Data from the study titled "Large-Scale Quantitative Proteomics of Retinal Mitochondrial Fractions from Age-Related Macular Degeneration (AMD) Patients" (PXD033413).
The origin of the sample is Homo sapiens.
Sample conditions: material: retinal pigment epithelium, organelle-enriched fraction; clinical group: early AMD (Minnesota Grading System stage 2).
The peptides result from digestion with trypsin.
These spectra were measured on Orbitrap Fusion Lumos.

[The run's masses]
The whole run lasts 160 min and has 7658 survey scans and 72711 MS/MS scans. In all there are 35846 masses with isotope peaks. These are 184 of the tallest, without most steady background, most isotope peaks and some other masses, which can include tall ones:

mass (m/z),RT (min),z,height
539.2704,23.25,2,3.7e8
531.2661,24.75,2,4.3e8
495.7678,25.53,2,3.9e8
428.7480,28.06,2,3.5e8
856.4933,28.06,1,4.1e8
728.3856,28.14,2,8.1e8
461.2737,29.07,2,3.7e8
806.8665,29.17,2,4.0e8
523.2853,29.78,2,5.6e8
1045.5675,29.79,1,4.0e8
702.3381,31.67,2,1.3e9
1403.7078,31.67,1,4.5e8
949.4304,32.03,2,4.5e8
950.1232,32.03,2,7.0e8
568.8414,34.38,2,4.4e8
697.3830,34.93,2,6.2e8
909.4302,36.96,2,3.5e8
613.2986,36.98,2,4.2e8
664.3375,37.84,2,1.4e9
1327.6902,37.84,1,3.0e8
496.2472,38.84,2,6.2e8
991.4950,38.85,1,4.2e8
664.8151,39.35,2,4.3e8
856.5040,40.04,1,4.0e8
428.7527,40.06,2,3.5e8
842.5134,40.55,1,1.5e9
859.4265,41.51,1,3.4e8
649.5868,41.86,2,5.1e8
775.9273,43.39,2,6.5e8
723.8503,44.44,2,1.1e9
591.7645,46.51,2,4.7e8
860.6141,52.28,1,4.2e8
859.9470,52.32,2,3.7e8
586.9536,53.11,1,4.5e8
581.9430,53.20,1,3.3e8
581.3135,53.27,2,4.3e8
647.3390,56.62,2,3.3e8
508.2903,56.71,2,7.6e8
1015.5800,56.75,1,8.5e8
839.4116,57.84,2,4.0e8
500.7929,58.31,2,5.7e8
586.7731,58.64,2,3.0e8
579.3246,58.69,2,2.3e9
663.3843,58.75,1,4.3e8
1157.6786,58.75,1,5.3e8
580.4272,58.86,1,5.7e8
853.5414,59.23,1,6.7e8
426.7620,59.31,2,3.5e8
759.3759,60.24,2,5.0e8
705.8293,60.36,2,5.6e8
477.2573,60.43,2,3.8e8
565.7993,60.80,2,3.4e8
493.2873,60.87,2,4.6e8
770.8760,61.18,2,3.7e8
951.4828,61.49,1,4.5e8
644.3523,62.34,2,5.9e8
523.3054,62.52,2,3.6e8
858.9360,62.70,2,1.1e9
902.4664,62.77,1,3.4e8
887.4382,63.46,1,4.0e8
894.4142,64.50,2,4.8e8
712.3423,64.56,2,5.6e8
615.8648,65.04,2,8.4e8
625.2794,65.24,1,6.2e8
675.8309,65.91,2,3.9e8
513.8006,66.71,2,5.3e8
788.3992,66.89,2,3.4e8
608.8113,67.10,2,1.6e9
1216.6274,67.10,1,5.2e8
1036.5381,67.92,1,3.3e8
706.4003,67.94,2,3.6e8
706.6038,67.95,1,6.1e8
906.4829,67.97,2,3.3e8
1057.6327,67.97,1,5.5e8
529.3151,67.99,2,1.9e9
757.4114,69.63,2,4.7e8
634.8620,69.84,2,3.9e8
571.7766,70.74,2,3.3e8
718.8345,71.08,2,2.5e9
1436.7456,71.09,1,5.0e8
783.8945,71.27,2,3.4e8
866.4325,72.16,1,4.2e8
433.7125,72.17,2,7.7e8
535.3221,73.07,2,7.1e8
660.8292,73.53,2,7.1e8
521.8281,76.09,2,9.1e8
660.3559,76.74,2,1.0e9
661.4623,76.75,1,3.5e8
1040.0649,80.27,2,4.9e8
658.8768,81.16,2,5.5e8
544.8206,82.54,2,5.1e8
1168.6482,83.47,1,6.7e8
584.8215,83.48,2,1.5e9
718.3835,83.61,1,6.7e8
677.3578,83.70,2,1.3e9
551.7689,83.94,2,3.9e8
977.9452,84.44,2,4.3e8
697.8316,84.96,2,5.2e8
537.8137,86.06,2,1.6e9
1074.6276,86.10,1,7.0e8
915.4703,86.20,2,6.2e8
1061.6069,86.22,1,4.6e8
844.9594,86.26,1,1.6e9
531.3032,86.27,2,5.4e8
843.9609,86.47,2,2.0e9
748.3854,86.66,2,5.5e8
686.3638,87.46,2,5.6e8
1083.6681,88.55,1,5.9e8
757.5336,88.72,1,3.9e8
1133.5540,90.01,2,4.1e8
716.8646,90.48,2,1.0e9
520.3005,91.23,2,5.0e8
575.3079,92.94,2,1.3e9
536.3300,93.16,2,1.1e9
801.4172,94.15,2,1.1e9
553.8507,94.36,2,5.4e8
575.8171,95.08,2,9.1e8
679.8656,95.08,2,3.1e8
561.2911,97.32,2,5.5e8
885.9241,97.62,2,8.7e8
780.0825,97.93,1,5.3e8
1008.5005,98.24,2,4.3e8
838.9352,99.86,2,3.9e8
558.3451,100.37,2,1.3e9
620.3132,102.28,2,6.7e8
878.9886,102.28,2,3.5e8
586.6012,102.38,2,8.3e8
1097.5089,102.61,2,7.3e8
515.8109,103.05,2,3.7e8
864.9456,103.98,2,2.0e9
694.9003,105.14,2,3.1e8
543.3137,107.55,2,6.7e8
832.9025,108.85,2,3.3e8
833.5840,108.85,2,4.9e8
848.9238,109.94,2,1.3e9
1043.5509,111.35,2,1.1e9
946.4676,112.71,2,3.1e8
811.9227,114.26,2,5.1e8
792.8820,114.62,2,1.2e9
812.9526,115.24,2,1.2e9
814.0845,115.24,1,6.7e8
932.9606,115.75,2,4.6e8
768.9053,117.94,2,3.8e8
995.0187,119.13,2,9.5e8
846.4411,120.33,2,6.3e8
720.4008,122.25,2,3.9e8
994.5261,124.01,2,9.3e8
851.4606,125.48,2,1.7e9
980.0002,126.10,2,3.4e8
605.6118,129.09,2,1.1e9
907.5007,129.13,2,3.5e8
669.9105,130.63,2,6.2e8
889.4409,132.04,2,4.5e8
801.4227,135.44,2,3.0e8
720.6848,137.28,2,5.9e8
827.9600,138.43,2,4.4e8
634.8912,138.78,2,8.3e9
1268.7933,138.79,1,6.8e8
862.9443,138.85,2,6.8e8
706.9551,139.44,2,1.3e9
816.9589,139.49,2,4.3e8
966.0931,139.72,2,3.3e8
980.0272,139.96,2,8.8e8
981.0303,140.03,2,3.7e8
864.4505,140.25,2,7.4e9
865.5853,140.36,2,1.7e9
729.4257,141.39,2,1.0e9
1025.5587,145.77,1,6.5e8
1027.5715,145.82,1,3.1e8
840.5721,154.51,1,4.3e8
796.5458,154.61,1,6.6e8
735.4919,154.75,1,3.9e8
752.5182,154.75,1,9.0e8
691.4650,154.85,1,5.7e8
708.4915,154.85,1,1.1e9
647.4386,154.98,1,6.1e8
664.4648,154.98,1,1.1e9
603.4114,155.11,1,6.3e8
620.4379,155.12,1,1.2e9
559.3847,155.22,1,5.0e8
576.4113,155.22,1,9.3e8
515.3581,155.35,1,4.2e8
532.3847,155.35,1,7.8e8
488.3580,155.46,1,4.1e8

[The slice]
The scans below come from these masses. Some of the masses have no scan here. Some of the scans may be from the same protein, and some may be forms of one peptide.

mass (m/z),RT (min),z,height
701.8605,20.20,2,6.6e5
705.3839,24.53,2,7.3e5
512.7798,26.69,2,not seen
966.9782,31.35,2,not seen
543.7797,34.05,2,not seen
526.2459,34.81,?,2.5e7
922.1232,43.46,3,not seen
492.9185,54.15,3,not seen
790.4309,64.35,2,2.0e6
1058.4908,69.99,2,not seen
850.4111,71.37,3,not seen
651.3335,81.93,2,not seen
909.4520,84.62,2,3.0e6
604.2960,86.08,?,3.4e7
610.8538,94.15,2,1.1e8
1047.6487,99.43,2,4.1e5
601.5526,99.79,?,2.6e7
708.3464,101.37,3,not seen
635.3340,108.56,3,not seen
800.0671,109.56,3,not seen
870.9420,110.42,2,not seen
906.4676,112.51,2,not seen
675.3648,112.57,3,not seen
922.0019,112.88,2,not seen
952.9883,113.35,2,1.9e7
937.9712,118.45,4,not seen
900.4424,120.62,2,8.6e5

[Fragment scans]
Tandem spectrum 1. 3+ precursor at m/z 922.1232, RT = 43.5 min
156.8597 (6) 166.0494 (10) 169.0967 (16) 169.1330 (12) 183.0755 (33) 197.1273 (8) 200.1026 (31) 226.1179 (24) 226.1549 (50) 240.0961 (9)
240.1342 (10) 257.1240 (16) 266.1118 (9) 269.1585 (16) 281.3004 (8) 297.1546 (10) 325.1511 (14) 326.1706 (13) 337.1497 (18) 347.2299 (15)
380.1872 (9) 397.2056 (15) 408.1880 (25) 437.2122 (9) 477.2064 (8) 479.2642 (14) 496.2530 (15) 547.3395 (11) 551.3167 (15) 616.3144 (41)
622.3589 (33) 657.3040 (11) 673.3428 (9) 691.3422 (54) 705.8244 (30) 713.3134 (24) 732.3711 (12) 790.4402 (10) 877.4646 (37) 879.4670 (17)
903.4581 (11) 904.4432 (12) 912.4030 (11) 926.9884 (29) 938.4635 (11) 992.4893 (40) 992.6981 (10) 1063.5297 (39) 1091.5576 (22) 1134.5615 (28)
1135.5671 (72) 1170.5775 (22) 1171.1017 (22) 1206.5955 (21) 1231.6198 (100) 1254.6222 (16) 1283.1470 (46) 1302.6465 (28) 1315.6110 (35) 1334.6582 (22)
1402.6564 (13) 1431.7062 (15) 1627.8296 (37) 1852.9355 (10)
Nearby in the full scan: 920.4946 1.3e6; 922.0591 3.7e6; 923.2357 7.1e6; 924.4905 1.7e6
Assignment: AQGPAASAEEPKPVEAPAAN[Deamidated]SDQTVTVK
Confidence: confident, 99%
Runners-up: nothing close
Protein: Brain acid soluble protein 1 (BASP1, P80723)
Matched peaks: y3 (347.2299), y5 (547.3395), y7 (790.4402), y8 (877.4646), y9 (992.4893), y10 (1063.5297), y11 (1134.5615), y12 (1231.6198), y12++ (616.3144), y13 (1302.6465), y14 (1431.7062), y16 (1627.8296), y18 (1852.9355), y18++ (926.9884), y21++ (1091.5576), y23++ (1170.5775), y25++ (1254.6222), y26++ (1283.1470), b2 (200.1026), b3 (257.1240), b6 (496.2530), b10 (912.4030), b2-NH3 (183.0755), b3-NH3 (240.0961), b4-NH3 (337.1497), b5-NH3 (408.1880), PA internal (169.0967), PV-CO internal (169.1330), PV internal (197.1273), GPA internal (226.1179), PK internal (226.1549), PAA internal (240.1342), GPAA internal (297.1546), PVE internal (326.1706), PKPVE internal (551.3167), PKPVEA internal (622.3589)

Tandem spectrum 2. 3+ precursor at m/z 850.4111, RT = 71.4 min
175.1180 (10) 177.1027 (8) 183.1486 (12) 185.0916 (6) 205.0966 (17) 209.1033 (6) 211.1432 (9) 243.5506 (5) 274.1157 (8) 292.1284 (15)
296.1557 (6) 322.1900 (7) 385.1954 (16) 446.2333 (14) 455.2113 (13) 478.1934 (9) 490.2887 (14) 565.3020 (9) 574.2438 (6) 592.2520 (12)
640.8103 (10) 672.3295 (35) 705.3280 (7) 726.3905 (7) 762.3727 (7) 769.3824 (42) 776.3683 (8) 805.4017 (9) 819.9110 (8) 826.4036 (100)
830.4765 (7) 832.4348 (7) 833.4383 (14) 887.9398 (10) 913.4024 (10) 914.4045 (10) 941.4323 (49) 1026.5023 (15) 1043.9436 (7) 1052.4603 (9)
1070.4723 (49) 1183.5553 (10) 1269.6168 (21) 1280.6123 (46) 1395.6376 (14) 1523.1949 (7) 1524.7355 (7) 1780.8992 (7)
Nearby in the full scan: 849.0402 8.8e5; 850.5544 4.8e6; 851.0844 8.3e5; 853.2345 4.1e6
Assignment: FGSADNIAHLKDPLEDGPPEEAAR
Confidence: confident, 99%
Runners-up: nothing close
Protein: Transmembrane and coiled-coil domains protein 2 (TMCC2, O75069)
Matched peaks: y1 (175.1180), y4 (446.2333), y6 (672.3295), y7 (769.3824), y7++ (385.1954), y8 (826.4036), y9 (941.4323), y10 (1070.4723), y11 (1183.5553), y12 (1280.6123), y12++ (640.8103), y13 (1395.6376), y14++ (762.3727), b2 (205.0966), b3 (292.1284), b5 (478.1934), b7 (705.3280), b9 (913.4024), b10 (1026.5023), b12 (1269.6168), y10-H2O (1052.4603), b3-H2O (274.1157), a2 (177.1027), PL-CO internal (183.1486), AH internal (209.1033), PL internal (211.1432), DPLE internal (455.2113), b9 13C (914.4045)

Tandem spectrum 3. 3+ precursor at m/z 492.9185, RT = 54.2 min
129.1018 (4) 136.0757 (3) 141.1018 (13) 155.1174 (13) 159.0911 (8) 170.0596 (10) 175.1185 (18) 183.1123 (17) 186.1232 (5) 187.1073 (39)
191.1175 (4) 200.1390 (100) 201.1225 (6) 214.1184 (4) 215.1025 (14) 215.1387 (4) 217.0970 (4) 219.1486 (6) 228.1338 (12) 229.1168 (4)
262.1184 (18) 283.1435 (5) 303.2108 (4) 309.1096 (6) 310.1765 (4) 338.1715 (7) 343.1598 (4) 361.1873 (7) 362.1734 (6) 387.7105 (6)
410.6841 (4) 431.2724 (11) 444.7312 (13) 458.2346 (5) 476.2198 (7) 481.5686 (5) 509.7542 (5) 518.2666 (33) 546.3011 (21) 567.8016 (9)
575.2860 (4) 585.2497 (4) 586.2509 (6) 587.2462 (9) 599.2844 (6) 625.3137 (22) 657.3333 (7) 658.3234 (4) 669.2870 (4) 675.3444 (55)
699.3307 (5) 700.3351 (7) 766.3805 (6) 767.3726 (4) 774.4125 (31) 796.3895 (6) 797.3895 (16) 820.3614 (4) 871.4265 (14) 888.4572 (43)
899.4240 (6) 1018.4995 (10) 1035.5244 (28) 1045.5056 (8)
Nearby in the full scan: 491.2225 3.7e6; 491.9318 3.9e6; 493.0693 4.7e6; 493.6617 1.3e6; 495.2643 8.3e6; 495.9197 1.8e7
Assignment: NIDVFNVEDQKR
Confidence: confident, 99%
Runners-up: nothing close
Protein: Golgi membrane protein 1 (GOLM1, Q8NBJ4)
Matched peaks: y1 (175.1185), y2 (303.2108), y3 (431.2724), y4 (546.3011), y5 (675.3444), y5++ (338.1715), y6 (774.4125), y6++ (387.7105), y7 (888.4572), y7++ (444.7312), y8 (1035.5244), y8++ (518.2666), y9++ (567.8016), y10++ (625.3137), b2 (228.1338), b3 (343.1598), y5-H2O (657.3333), y5-NH3 (658.3234), y7-NH3 (871.4265), y8-NH3 (1018.4995), y8-NH3++ (509.7542), a2 (200.1390), NV-CO internal (186.1232), DV-CO internal (187.1073), ID-CO internal (201.1225), NV internal (214.1184), DV internal (215.1025), ID internal (229.1168), FN internal (262.1184), VFN internal (361.1873), DVF internal (362.1734)

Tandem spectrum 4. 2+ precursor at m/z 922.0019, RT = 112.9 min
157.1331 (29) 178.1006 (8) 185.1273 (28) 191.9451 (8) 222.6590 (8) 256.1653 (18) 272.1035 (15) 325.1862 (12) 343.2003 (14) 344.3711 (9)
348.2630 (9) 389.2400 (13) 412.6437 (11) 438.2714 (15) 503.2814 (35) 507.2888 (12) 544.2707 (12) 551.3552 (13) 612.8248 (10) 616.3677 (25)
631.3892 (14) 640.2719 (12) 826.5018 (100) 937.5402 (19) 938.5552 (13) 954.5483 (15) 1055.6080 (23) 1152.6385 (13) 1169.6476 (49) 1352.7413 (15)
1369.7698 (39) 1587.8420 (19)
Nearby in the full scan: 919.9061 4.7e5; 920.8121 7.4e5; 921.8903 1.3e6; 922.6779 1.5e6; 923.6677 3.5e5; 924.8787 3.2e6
Assignment: ALASMSLNTQPILNLEK
Confidence: confident, 99%
Runners-up: nothing close
Protein: MAP kinase-activating death domain protein (MADD, Q8WXG6)
Matched peaks: y3 (389.2400), y4 (503.2814), y5 (616.3677), y7 (826.5018), y8 (954.5483), y9 (1055.6080), y10 (1169.6476), y12 (1369.7698), y14 (1587.8420), b2 (185.1273), b3 (256.1653), b4 (343.2003), y8-NH3 (937.5402), y10-NH3 (1152.6385), y12-NH3 (1352.7413), b4-H2O (325.1862), a2 (157.1331), PILN internal (438.2714), PILNL internal (551.3552)

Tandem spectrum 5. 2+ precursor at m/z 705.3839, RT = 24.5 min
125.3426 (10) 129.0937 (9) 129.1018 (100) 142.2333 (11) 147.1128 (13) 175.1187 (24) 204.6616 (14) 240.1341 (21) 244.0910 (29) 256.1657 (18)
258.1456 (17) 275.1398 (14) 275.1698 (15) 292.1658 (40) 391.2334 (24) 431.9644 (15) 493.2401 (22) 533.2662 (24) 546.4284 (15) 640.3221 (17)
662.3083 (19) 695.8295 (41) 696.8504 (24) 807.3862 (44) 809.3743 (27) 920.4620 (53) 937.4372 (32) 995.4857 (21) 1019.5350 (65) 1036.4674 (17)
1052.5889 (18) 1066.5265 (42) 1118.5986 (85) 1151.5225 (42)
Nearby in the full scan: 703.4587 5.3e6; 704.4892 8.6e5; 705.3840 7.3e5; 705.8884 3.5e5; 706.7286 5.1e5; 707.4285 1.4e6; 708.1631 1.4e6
Assignment: YKVVLSSQDKDK
Confidence: fairly confident, 90%
Runners-up: nothing close
Protein: BOS complex subunit NOMO2 (NOMO2, Q5JPE7) (or a close relative)
Matched peaks: y1 (147.1128), y7 (807.3862), y8 (920.4620), y9 (1019.5350), y10 (1118.5986), b2 (292.1658), b3 (391.2334), y1-H2O (129.1018), b2-NH3 (275.1398)

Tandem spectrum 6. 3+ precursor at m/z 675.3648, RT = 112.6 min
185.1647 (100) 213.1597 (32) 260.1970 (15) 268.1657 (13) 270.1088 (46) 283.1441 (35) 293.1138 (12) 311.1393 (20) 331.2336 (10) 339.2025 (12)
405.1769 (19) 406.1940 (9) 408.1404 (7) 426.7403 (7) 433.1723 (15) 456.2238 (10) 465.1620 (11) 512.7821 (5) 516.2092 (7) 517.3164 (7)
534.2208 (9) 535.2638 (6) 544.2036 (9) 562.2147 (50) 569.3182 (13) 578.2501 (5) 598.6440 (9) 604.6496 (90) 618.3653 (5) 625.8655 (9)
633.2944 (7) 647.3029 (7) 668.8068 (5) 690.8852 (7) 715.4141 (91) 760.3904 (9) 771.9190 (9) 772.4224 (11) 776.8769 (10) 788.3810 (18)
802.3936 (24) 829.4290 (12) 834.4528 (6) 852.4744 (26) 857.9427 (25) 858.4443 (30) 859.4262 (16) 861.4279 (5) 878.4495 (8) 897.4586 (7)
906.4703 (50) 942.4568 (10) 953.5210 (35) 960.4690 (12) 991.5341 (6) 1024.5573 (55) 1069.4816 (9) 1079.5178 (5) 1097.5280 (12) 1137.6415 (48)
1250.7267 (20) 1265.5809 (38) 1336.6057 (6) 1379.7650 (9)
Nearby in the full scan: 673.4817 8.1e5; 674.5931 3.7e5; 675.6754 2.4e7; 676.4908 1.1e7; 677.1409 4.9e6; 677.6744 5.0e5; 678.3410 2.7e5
Assignment: VLPGDYEILATHPTWALK
Confidence: confident, 99%
Runners-up: nothing close
Protein: BOS complex subunit NOMO2 (NOMO2, Q5JPE7) (or a close relative)
Matched peaks: y2 (260.1970), y3 (331.2336), y4 (517.3164), y5 (618.3653), y6 (715.4141), y7 (852.4744), y7++ (426.7403), y8 (953.5210), y9 (1024.5573), y9++ (512.7821), y10 (1137.6415), y11 (1250.7267), y11++ (625.8655), y12 (1379.7650), y13++ (771.9190), y14++ (829.4290), y15++ (857.9427), y16++ (906.4703), y16+++ (604.6496), b2 (213.1597), y16-H2O++ (897.4586), a2 (185.1647), LPG internal (268.1657), PGD internal (270.1088), YE internal (293.1138), YEI internal (406.1940), DYE internal (408.1404), PGDY internal (433.1723), PTWA internal (456.2238), GDYE internal (465.1620), PGDYE internal (562.2147), y13++ 13C (772.4224), y15++ 13C (858.4443)

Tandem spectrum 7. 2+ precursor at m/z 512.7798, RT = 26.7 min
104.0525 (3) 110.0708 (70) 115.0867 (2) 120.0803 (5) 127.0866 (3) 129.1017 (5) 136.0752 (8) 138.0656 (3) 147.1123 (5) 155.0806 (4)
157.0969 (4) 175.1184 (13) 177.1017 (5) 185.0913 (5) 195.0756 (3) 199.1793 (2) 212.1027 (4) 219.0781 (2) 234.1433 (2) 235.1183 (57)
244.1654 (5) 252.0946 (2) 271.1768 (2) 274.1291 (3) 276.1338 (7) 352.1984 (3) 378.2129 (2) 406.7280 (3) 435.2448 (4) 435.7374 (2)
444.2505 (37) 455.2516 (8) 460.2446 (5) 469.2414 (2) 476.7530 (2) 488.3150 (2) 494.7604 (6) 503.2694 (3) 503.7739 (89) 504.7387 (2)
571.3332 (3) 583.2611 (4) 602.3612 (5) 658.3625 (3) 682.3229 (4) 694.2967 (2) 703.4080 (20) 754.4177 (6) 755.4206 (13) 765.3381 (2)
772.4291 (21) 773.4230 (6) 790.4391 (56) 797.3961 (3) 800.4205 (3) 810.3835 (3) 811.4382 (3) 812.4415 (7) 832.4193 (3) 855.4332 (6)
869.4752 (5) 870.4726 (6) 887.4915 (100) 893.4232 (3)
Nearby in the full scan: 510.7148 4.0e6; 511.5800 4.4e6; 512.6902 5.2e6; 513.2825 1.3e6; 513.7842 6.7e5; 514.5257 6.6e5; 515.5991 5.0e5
Assignment: HPSTNSLLR
Confidence: confident, 99%
Runners-up: nothing close
Protein: NADH dehydrogenase [ubiquinone] 1 alpha subcomplex assembly factor 4 (NDUFAF4, Q9P032)
Matched peaks: y1 (175.1184), y4 (488.3150), y5 (602.3612), y6 (703.4080), y7 (790.4391), y8 (887.4915), y8++ (444.2505), b2 (235.1183), b4++ (212.1027), y2-NH3 (271.1768), y7-H2O (772.4291), y8-H2O (869.4752), y8-NH3 (870.4726), y8-H2O++ (435.2448), y8-NH3++ (435.7374), precursor-H2O++ (503.7739), PS-CO internal (157.0969), PS internal (185.0913), immonium H (110.0708)

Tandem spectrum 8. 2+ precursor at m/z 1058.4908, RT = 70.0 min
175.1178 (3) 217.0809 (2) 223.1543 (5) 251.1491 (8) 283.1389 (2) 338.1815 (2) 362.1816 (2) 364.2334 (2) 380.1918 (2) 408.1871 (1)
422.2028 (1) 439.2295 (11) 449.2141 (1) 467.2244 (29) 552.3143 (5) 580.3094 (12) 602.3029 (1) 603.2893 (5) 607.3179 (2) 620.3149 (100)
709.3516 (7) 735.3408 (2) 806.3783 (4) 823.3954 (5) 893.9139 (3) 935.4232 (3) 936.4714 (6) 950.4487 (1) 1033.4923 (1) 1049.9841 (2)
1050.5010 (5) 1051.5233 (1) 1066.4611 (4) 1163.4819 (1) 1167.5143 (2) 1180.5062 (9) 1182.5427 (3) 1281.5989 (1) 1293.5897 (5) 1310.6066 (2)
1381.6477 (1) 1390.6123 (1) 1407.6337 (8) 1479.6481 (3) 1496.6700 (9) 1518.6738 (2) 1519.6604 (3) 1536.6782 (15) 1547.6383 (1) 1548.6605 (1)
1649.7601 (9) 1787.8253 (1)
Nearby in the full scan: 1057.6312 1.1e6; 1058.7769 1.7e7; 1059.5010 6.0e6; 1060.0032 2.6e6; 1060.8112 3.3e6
Assignment: SELHIENLNMEADPGQYR
Confidence: confident, 99%
Runners-up: nothing close
Protein: Basigin (BSG, P35613)
Matched peaks: y1 (175.1178), y2 (338.1815), y5 (620.3149), y6 (735.3408), y7 (806.3783), y8 (935.4232), y9 (1066.4611), y10 (1180.5062), y11 (1293.5897), y12 (1407.6337), y13 (1536.6782), y14 (1649.7601), y15++ (893.9139), y16++ (950.4487), b2 (217.0809), b4 (467.2244), b5 (580.3094), b6 (709.3516), b7 (823.3954), b8 (936.4714), b11 (1310.6066), b12 (1381.6477), b13 (1496.6700), y5-NH3 (603.2893), y10-NH3 (1163.4819), y12-NH3 (1390.6123), y13-H2O (1518.6738), y13-NH3 (1519.6604), b4-H2O (449.2141), b9-NH3 (1033.4923), b13-NH3 (1479.6481), a4 (439.2295), a5 (552.3143), precursor-NH3++ (1049.9841), LH-CO internal (223.1543), LH internal (251.1491), PGQ internal (283.1389), ELH-H2O internal (362.1816), LHI internal (364.2334), ELH internal (380.1918)

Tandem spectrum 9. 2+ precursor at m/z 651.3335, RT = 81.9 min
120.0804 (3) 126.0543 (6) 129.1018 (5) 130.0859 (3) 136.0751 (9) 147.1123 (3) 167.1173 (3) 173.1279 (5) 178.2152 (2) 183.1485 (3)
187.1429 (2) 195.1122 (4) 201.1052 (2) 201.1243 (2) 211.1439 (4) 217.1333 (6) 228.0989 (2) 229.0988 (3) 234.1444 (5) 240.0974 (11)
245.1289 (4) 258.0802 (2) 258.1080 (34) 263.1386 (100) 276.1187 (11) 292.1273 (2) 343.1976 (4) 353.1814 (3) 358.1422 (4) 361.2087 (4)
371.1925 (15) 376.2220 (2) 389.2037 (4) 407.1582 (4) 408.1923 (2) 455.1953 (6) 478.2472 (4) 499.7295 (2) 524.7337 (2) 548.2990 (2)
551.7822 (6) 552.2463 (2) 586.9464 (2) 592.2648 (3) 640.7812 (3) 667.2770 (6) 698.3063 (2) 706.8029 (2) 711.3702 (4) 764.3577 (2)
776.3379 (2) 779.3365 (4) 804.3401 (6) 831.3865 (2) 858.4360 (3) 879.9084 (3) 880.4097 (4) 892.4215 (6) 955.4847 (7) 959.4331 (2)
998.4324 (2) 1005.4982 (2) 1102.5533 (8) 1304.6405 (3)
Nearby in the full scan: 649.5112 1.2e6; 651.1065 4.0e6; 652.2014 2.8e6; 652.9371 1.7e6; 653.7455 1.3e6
Assignment: no peptide assigned

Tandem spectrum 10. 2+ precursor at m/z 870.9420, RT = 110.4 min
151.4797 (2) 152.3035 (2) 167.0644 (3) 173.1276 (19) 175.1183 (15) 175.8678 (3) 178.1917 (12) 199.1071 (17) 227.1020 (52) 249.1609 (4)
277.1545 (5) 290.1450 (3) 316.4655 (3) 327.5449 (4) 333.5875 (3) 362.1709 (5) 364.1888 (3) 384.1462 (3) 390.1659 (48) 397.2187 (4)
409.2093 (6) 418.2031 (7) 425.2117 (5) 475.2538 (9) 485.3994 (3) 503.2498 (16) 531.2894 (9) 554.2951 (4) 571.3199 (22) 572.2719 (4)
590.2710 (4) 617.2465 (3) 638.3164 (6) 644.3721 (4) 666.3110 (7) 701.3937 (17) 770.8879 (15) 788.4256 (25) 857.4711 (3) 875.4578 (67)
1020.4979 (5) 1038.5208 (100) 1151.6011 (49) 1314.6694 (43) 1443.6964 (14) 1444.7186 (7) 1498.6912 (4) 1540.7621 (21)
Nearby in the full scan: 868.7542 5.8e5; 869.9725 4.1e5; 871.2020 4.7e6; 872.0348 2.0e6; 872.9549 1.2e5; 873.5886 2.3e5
Assignment: SLPEYLYSSGLLQDR
Confidence: confident, 99%
Runners-up: nothing close
Protein: Acyl-coenzyme A thioesterase MBLAC2 (MBLAC2, Q68D91)
Matched peaks: y1 (175.1183), y2 (290.1450), y3 (418.2031), y4 (531.2894), y5 (644.3721), y6 (701.3937), y7 (788.4256), y8 (875.4578), y9 (1038.5208), y10 (1151.6011), y11 (1314.6694), y12 (1443.6964), y13 (1540.7621), y13++ (770.8879), y9-H2O (1020.4979), b4-H2O (409.2093), b5-H2O (572.2719), a2 (173.1276), PE-CO internal (199.1071), PE internal (227.1020), YL-CO internal (249.1609), YL internal (277.1545), LYS internal (364.1888), PEY internal (390.1659), LPEY internal (503.2498), PEYLY internal (666.3110)

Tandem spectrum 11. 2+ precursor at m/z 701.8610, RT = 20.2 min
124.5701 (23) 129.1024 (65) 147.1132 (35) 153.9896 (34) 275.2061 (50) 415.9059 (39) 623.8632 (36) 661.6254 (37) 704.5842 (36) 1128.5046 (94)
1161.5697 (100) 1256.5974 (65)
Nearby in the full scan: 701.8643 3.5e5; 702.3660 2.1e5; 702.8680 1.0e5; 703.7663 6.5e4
Assignment: LQEEEDREVKK
Confidence: fairly confident, 90%
Runners-up: nothing close
Protein: Ras association domain-containing protein 2 (RASSF2, P50749)
Matched peaks: y1 (147.1132), y2 (275.2061), y9 (1161.5697), b9 (1128.5046), b10 (1256.5974), y1-H2O (129.1024)

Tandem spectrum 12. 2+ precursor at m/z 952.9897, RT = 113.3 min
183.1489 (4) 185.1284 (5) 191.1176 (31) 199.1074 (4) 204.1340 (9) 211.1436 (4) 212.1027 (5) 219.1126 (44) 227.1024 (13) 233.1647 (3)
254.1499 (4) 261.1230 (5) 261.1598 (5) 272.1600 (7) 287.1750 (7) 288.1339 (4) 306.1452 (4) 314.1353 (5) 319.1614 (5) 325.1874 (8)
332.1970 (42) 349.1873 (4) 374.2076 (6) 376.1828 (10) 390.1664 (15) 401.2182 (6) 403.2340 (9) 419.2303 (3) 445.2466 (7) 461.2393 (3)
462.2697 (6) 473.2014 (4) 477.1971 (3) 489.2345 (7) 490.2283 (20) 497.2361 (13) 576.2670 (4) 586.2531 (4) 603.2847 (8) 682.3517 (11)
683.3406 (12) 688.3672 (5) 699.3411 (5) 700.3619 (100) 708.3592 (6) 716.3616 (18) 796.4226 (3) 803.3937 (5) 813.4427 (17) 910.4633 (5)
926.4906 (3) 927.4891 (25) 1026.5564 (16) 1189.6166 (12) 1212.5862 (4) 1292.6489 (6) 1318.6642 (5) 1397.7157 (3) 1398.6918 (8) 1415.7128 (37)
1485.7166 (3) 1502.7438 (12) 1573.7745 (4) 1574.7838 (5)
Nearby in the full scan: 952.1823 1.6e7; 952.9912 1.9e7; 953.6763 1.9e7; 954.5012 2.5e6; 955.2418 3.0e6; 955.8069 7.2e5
Assignment: AFLASPEYVNLPINGN[Deamidated]GK
Confidence: confident, 98%
Runners-up: nothing close
Protein: Glutathione S-transferase P (GSTP1, P09211)
Matched peaks: y2 (204.1340), y3 (319.1614), y4 (376.1828), y5 (490.2283), y7 (700.3619), y8 (813.4427), y9 (927.4891), y10 (1026.5564), y11 (1189.6166), y12 (1318.6642), y13 (1415.7128), y13++ (708.3592), y14 (1502.7438), y15 (1573.7745), b2 (219.1126), b3 (332.1970), b4 (403.2340), b7 (716.3616), y5-NH3 (473.2014), y7-NH3 (683.3406), y8-NH3 (796.4226), y9-NH3 (910.4633), y13-H2O (1397.7157), y13-NH3 (1398.6918), y14-NH3 (1485.7166), a2 (191.1176), a7 (688.3672), LP-CO internal (183.1489), LA internal (185.1284), PE-CO internal (199.1074), LP internal (211.1436), PE internal (227.1024), FL-CO internal (233.1647), LAS-H2O internal (254.1499), FL internal (261.1598), LAS internal (272.1600), SPE internal (314.1353), NLP internal (325.1874), PEY internal (390.1664), FLAS internal (419.2303), SPEY internal (477.1971), PEYV internal (489.2345), PINGN[Deamidated] internal (497.2361), y15 13C (1574.7838)

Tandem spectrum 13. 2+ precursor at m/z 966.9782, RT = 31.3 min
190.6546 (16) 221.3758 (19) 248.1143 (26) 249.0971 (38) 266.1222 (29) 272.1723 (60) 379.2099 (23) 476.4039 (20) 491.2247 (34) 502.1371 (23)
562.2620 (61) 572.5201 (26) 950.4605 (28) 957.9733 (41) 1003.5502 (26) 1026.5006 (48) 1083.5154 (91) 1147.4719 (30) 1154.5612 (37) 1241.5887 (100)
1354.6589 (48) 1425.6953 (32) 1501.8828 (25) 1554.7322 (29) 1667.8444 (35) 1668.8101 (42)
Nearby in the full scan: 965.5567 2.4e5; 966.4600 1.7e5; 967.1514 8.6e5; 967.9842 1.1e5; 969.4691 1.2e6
Assignment: QHLEALSAGPGTSGSHLDR
Confidence: fairly confident, 90%
Runners-up: nothing close
Protein: ATP-binding cassette sub-family A member 2 (ABCA2, Q9BZC7)
Matched peaks: y10 (1026.5006), y11 (1083.5154), y12 (1154.5612), y13 (1241.5887), y14 (1354.6589), y15 (1425.6953), y16 (1554.7322), y17 (1667.8444), b2 (266.1222), b3 (379.2099), b2-H2O (248.1143), b2-NH3 (249.0971), b4-NH3 (491.2247), b5-NH3 (562.2620), precursor-H2O++ (957.9733)

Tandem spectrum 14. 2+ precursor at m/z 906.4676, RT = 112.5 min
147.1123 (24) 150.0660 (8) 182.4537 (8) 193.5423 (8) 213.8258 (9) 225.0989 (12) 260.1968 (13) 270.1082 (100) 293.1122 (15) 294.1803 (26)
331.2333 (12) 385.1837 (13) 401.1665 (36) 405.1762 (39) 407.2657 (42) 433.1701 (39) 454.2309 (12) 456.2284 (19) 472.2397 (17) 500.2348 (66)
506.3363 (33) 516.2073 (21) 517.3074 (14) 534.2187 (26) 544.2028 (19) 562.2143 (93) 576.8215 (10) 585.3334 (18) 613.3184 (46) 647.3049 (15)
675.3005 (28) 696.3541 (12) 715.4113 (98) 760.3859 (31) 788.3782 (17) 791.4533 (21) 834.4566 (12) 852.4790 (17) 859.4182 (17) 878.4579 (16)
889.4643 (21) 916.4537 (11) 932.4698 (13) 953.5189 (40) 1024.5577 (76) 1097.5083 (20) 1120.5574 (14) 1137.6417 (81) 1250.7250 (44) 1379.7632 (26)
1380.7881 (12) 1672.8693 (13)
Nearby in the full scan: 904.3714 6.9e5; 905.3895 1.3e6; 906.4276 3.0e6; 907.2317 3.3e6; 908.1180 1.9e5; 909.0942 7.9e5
Against scan 6, the neutral mass is about 212.15 Da lighter. Recurring here: scan 6's y4, y6, y7, y8, y9, y10, y11 and y12.
Assignment: PGDYEILATHPTWALK
Confidence: confident, 99%
Runners-up: nothing close
Protein: BOS complex subunit NOMO2 (NOMO2, Q5JPE7) (or a close relative)
Matched peaks: y1 (147.1123), y2 (260.1968), y3 (331.2333), y4 (517.3074), y6 (715.4113), y7 (852.4790), y8 (953.5189), y9 (1024.5577), y10 (1137.6417), y11 (1250.7250), y12 (1379.7632), b3 (270.1082), b4 (433.1701), b5 (562.2143), b6 (675.3005), b7 (788.3782), b8 (859.4182), y7-H2O (834.4566), b5-H2O (544.2028), a4 (405.1762), a5 (534.2187), a6 (647.3049), a7 (760.3859), YE internal (293.1122), PTW internal (385.1837)

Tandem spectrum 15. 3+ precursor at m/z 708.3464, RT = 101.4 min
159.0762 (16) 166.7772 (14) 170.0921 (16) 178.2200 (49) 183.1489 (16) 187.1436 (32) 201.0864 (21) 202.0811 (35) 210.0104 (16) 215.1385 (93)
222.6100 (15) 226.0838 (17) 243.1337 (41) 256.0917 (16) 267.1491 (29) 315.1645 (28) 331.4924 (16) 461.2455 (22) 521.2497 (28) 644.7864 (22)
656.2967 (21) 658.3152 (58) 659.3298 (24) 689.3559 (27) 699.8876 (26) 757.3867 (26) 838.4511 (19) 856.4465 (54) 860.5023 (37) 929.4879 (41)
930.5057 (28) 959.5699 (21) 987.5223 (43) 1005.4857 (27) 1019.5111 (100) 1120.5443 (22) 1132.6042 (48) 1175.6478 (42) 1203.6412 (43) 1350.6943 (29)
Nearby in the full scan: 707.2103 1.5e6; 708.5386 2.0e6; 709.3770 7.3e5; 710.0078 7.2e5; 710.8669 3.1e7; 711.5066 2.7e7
Assignment: IENSAEEFALYVVHTSGEK
Confidence: confident, 99%
Runners-up: nothing close
Protein: Ras association domain-containing protein 2 (RASSF2, P50749)
Matched peaks: y5 (521.2497), y6 (658.3152), y7 (757.3867), y8 (856.4465), y9 (1019.5111), y10 (1132.6042), y11 (1203.6412), y12 (1350.6943), y18++ (1005.4857), b2 (243.1337), y3-H2O (315.1645), y8-H2O (838.4511), a2 (215.1385), SA internal (159.0762), AE internal (201.0864), NS internal (202.0811)

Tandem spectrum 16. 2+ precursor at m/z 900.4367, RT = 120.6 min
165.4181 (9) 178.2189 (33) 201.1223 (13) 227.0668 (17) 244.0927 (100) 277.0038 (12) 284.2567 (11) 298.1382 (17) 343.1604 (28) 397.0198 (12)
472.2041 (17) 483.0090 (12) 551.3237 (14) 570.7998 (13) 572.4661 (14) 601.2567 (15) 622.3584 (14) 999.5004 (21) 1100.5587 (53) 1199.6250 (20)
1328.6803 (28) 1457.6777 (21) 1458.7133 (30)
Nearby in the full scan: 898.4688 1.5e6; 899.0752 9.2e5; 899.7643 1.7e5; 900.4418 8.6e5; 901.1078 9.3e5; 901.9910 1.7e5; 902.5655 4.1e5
Assignment: DQVEEVTYDVAQYIK
Confidence: confident, 99%
Runners-up: nothing close
Protein: Ras association domain-containing protein 2 (RASSF2, P50749)
Matched peaks: y4 (551.3237), y5 (622.3584), y8 (999.5004), y9 (1100.5587), y10 (1199.6250), y11 (1328.6803), b2 (244.0927), b3 (343.1604), b4 (472.2041), b5 (601.2567), b2-NH3 (227.0668), VT internal (201.1223)

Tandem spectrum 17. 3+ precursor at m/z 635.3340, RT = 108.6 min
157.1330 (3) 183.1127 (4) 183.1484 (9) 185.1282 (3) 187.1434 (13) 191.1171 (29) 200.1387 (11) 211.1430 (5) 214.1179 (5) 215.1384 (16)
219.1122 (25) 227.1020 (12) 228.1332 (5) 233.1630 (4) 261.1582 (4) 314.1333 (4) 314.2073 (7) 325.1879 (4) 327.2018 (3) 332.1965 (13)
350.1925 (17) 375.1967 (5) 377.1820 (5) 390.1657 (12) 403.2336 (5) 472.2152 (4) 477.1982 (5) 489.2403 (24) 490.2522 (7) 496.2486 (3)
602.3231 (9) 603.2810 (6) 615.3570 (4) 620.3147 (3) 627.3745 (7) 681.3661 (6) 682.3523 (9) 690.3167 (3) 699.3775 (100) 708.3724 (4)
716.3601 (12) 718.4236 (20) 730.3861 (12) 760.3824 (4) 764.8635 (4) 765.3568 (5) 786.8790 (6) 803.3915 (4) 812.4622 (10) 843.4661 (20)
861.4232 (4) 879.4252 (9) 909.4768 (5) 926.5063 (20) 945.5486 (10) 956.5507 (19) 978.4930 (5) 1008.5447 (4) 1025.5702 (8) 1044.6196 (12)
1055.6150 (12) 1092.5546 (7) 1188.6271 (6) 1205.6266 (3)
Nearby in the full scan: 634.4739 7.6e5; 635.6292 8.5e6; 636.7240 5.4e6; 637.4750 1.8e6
Relative to scan 12, this peptide measures about 0.98 Da lighter. The peaks in common include scan 12's b2, b3, b4 and b7. Moved by the same mass: scan 12's y4 to 375.1967, y5 to 489.2403, y7 to 699.3775, y8 to 812.4622, y9 to 926.5063.
Assignment: AFLASPEYVNLPINGNGK
Confidence: confident, 99%
Runners-up: nothing close
Protein: Glutathione S-transferase P (GSTP1, P09211)
Matched peaks: y4 (375.1967), y5 (489.2403), y6 (602.3231), y7 (699.3775), y7++ (350.1925), y8 (812.4622), y9 (926.5063), y10 (1025.5702), y11 (1188.6271), b2 (219.1122), b3 (332.1965), b4 (403.2336), b7 (716.3601), b8 (879.4252), b9 (978.4930), b11 (1205.6266), y5-NH3 (472.2152), y7-NH3 (682.3523), y9-NH3 (909.4768), y10-NH3 (1008.5447), b8-H2O (861.4232), a2 (191.1171), LA-CO internal (157.1330), LP-CO internal (183.1484), LA internal (185.1282), NL-CO internal (200.1387), LP internal (211.1430), VN internal (214.1179), PE internal (227.1020), NL internal (228.1332), FL-CO internal (233.1630), FL internal (261.1582), SPE internal (314.1333), NLP internal (325.1879), VNL internal (327.2018), YVN internal (377.1820), PEY internal (390.1657), SPEY internal (477.1982), PINGN internal (496.2486), PEYVN internal (603.2810)

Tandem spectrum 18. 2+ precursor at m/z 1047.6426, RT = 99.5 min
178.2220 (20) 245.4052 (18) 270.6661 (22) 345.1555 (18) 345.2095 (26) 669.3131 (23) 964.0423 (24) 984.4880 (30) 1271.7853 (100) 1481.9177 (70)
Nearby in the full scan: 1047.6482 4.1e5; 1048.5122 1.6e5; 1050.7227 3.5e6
Assignment: IKENKPLPPVPIPNLVGIR
Confidence: tentative, 60%
Runners-up: nothing close
Protein: Mannosyl-oligosaccharide 1,2-alpha-mannosidase IB (MAN1A2, O60476), if the peptide is right
Matched peaks: y12 (1271.7853), y14 (1481.9177)

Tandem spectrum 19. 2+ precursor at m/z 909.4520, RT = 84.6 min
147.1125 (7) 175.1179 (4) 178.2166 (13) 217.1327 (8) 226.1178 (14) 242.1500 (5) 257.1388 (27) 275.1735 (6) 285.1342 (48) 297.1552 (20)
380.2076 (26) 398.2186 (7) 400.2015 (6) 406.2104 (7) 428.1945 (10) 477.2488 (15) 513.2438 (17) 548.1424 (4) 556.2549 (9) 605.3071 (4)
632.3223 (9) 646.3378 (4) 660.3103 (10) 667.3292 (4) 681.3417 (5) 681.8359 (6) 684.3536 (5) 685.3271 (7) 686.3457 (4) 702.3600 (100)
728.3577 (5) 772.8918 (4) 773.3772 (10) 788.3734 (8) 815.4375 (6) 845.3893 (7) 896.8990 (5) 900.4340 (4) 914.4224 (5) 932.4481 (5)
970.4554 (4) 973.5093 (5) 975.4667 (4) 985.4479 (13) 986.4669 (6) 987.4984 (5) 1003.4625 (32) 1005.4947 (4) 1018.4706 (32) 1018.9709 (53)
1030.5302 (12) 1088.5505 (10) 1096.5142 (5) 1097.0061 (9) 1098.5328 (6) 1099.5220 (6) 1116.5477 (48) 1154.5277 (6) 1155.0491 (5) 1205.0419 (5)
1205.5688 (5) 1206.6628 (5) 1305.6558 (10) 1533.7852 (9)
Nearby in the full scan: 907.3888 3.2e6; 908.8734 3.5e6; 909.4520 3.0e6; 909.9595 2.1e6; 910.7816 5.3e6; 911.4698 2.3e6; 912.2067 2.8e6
Assignment: HFLDFQGSAIPQAMQK
Confidence: confident, 99%
Runners-up: nothing close
Protein: Prostaglandin reductase 3 (PTGR3, Q8N4Q0)
Matched peaks: y1 (147.1125), y2 (275.1735), y3 (406.2104), y4 (477.2488), y5 (605.3071), y6 (702.3600), y7 (815.4375), y9 (973.5093), y10 (1030.5302), y12 (1305.6558), y14 (1533.7852), b2 (285.1342), b3 (398.2186), b4 (513.2438), b5 (660.3103), b6 (788.3734), b7 (845.3893), b9 (1003.4625), b10 (1116.5477), y6-NH3 (685.3271), b3-H2O (380.2076), b8-H2O (914.4224), b9-H2O (985.4479), b10-H2O (1098.5328), b10-NH3 (1099.5220), a2 (257.1388), a5 (632.3223), a9 (975.4667), a10 (1088.5505), precursor-H2O++ (900.4340), PQ internal (226.1178), PQA internal (297.1552), PQAM internal (428.1945), PQAMQ internal (556.2549)

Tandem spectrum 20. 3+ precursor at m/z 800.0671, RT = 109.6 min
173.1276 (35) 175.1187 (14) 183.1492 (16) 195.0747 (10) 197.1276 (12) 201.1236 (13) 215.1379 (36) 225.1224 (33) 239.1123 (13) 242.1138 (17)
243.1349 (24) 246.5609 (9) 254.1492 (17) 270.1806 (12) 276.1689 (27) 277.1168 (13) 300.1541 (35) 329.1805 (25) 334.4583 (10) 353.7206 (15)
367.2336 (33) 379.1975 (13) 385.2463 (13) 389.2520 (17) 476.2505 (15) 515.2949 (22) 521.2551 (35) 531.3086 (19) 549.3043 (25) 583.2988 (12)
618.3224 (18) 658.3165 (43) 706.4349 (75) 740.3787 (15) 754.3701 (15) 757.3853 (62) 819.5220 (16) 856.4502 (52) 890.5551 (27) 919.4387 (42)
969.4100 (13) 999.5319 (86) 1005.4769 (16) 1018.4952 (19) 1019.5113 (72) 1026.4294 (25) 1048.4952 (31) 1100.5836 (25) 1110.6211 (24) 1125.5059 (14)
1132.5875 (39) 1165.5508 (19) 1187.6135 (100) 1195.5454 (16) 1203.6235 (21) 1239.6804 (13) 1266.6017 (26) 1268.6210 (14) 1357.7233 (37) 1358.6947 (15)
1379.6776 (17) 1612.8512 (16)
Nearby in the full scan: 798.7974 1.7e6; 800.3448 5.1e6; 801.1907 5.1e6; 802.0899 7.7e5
Against scan 15, this peptide measures about 275.16 Da heavier. The peaks in common include scan 15's y5, y6, y7, y8, y9, y10, y11 and y18++.
Assignment: FKIENSAEEFALYVVHTSGEK
Confidence: confident, 99%
Runners-up: nothing close
Protein: Ras association domain-containing protein 2 (RASSF2, P50749)
Matched peaks: y5 (521.2551), y6 (658.3165), y7 (757.3853), y7++ (379.1975), y8 (856.4502), y9 (1019.5113), y10 (1132.5875), y11 (1203.6235), y13++ (740.3787), y18++ (1005.4769), b2 (276.1689), b3 (389.2520), b8 (919.4387), b9 (1048.4952), b10 (1195.5454), b11 (1266.6017), b12 (1379.6776)

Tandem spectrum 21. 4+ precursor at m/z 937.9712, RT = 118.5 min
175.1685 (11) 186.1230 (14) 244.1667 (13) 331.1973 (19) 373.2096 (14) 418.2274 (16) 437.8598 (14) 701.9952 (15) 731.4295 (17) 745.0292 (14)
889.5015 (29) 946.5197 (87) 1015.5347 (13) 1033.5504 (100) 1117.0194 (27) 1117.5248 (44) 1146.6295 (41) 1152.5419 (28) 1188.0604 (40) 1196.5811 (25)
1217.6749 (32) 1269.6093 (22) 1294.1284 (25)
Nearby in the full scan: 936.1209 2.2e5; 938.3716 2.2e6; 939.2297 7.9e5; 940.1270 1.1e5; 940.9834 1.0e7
Assignment: FGSADN[Deamidated]IAHLKDPLEDGPPEEAARALSGSATLVSSPK
Confidence: tentative, 45%
Runners-up: FGSADNIAHLKDPLEDGPPEEAARALSGSATLVSSPK at M+1 (tentative, 40%)
The 1 Da shift has two readings: isotope or deamidation.
Protein: Transmembrane and coiled-coil domains protein 2 (TMCC2, O75069)
Matched peaks, taking the likeliest candidate: y2 (244.1667), y3 (331.1973), y4 (418.2274), y7 (731.4295), y9 (889.5015), y10 (946.5197), y11 (1033.5504), y12 (1146.6295), y13 (1217.6749), b21++ (1117.5248), y11-H2O (1015.5347), SATL internal (373.2096)

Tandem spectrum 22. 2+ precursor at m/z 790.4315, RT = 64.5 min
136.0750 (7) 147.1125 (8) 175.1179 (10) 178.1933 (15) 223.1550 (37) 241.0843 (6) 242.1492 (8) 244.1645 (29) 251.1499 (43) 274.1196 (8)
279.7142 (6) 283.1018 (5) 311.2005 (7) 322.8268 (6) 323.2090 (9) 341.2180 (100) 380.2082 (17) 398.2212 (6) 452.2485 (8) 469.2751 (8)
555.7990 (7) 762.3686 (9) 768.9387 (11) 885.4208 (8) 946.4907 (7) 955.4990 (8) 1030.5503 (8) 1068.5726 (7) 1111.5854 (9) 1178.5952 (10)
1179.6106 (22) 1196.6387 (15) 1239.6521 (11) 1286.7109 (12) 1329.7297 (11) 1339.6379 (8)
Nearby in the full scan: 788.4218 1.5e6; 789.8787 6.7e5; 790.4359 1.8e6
Assignment: HLFENSR[Deamidated]LLQPPK
Confidence: confident, 98%
Runners-up: nothing close
Protein: Outer mitochondrial transmembrane helix translocase (ATAD1, Q8NBU5)
Matched peaks: y1 (147.1125), y2 (244.1645), y3 (341.2180), y4 (469.2751), y11 (1329.7297), b2 (251.1499), b3 (398.2212), b7 (885.4208), b9 (1111.5854), b10 (1239.6521), y3-H2O (323.2090), y4-NH3 (452.2485), b3-H2O (380.2082), a2 (223.1550), LQ internal (242.1492)

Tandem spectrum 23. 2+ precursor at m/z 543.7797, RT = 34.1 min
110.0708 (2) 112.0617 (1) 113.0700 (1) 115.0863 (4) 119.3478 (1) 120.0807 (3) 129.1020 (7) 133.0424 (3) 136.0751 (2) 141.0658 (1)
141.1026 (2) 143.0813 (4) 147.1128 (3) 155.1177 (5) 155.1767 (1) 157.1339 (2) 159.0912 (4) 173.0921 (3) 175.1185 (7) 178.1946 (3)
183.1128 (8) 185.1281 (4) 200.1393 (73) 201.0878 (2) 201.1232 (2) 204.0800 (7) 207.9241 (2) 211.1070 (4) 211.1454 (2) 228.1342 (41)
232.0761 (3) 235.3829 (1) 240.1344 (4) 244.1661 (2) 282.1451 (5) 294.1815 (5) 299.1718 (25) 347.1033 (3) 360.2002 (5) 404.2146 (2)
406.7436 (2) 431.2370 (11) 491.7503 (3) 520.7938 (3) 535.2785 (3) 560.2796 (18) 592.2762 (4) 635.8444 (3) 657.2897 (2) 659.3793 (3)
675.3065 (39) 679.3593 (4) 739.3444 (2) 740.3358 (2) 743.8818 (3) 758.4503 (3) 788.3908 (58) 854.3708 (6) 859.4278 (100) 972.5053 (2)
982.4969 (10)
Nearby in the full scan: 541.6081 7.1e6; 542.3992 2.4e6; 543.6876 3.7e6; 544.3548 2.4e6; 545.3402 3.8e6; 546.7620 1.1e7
Assignment: NLALDEAGQR
Confidence: confident, 99%
Runners-up: nothing close
Protein: Plasma membrane ascorbate-dependent reductase CYBRD1 (CYBRD1, Q53TN4)
Matched peaks: y1 (175.1185), y3 (360.2002), y4 (431.2370), y5 (560.2796), y6 (675.3065), y7 (788.3908), y8 (859.4278), y9 (972.5053), b2 (228.1342), b3 (299.1718), y6-H2O (657.2897), b2-NH3 (211.1070), b3-NH3 (282.1451), a2 (200.1393), LA-CO internal (157.1339), EA-CO internal (173.0921), LA internal (185.1281), EA internal (201.0878)

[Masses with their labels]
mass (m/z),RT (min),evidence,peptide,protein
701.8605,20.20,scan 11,LQEEEDREVKK,RASSF2
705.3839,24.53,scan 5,YKVVLSSQDKDK,NOMO2 (or a close relative)
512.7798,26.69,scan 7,HPSTNSLLR,NDUFAF4
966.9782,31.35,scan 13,QHLEALSAGPGTSGSHLDR,ABCA2
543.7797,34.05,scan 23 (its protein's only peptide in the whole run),NLALDEAGQR,CYBRD1 (rests on one peptide)
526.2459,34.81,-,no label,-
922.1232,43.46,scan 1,AQGPAASAEEPKPVEAPAAN[Deamidated]SDQTVTVK,BASP1
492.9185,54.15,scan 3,NIDVFNVEDQKR,GOLM1
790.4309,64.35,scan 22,HLFENSR[Deamidated]LLQPPK,ATAD1
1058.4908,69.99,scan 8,SELHIENLNMEADPGQYR,BSG
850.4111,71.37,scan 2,FGSADNIAHLKDPLEDGPPEEAAR,TMCC2
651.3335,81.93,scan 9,no label,-
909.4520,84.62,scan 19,HFLDFQGSAIPQAMQK,PTGR3
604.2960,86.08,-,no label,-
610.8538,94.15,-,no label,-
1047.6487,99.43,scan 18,IKENKPLPPVPIPNLVGIR (uncertain),"MAN1A2, if the peptide is right"
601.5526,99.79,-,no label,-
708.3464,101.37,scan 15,IENSAEEFALYVVHTSGEK,RASSF2
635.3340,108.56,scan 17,AFLASPEYVNLPINGNGK,GSTP1
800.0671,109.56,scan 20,FKIENSAEEFALYVVHTSGEK,RASSF2
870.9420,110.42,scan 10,SLPEYLYSSGLLQDR,MBLAC2
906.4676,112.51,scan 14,PGDYEILATHPTWALK,NOMO2 (or a close relative)
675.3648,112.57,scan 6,VLPGDYEILATHPTWALK,NOMO2 (or a close relative)
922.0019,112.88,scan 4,ALASMSLNTQPILNLEK,MADD
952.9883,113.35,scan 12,AFLASPEYVNLPINGN[Deamidated]GK,GSTP1
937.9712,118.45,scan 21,FGSADN[Deamidated]IAHLKDPLEDGPPEEAARALSGSATLVSSPK (uncertain),TMCC2
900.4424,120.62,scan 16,DQVEEVTYDVAQYIK,RASSF2

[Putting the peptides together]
- Scans 2 and 21: 2 peptides of Transmembrane and coiled-coil domains protein 2 (TMCC2, O75069). These scans cover residues 436-472 of its 709 residues.
- Scans 5, 6 and 14: 3 peptides of BOS complex subunit NOMO2 (NOMO2, Q5JPE7). These scans cover residues 176-193 and 429-440 of its 1267 residues. Each could also come from a close relative.
- Scans 11, 15, 16 and 20: 4 peptides of Ras association domain-containing protein 2 (RASSF2, P50749). These scans cover residues 212-232, 263-277 and 290-300 of its 326 residues.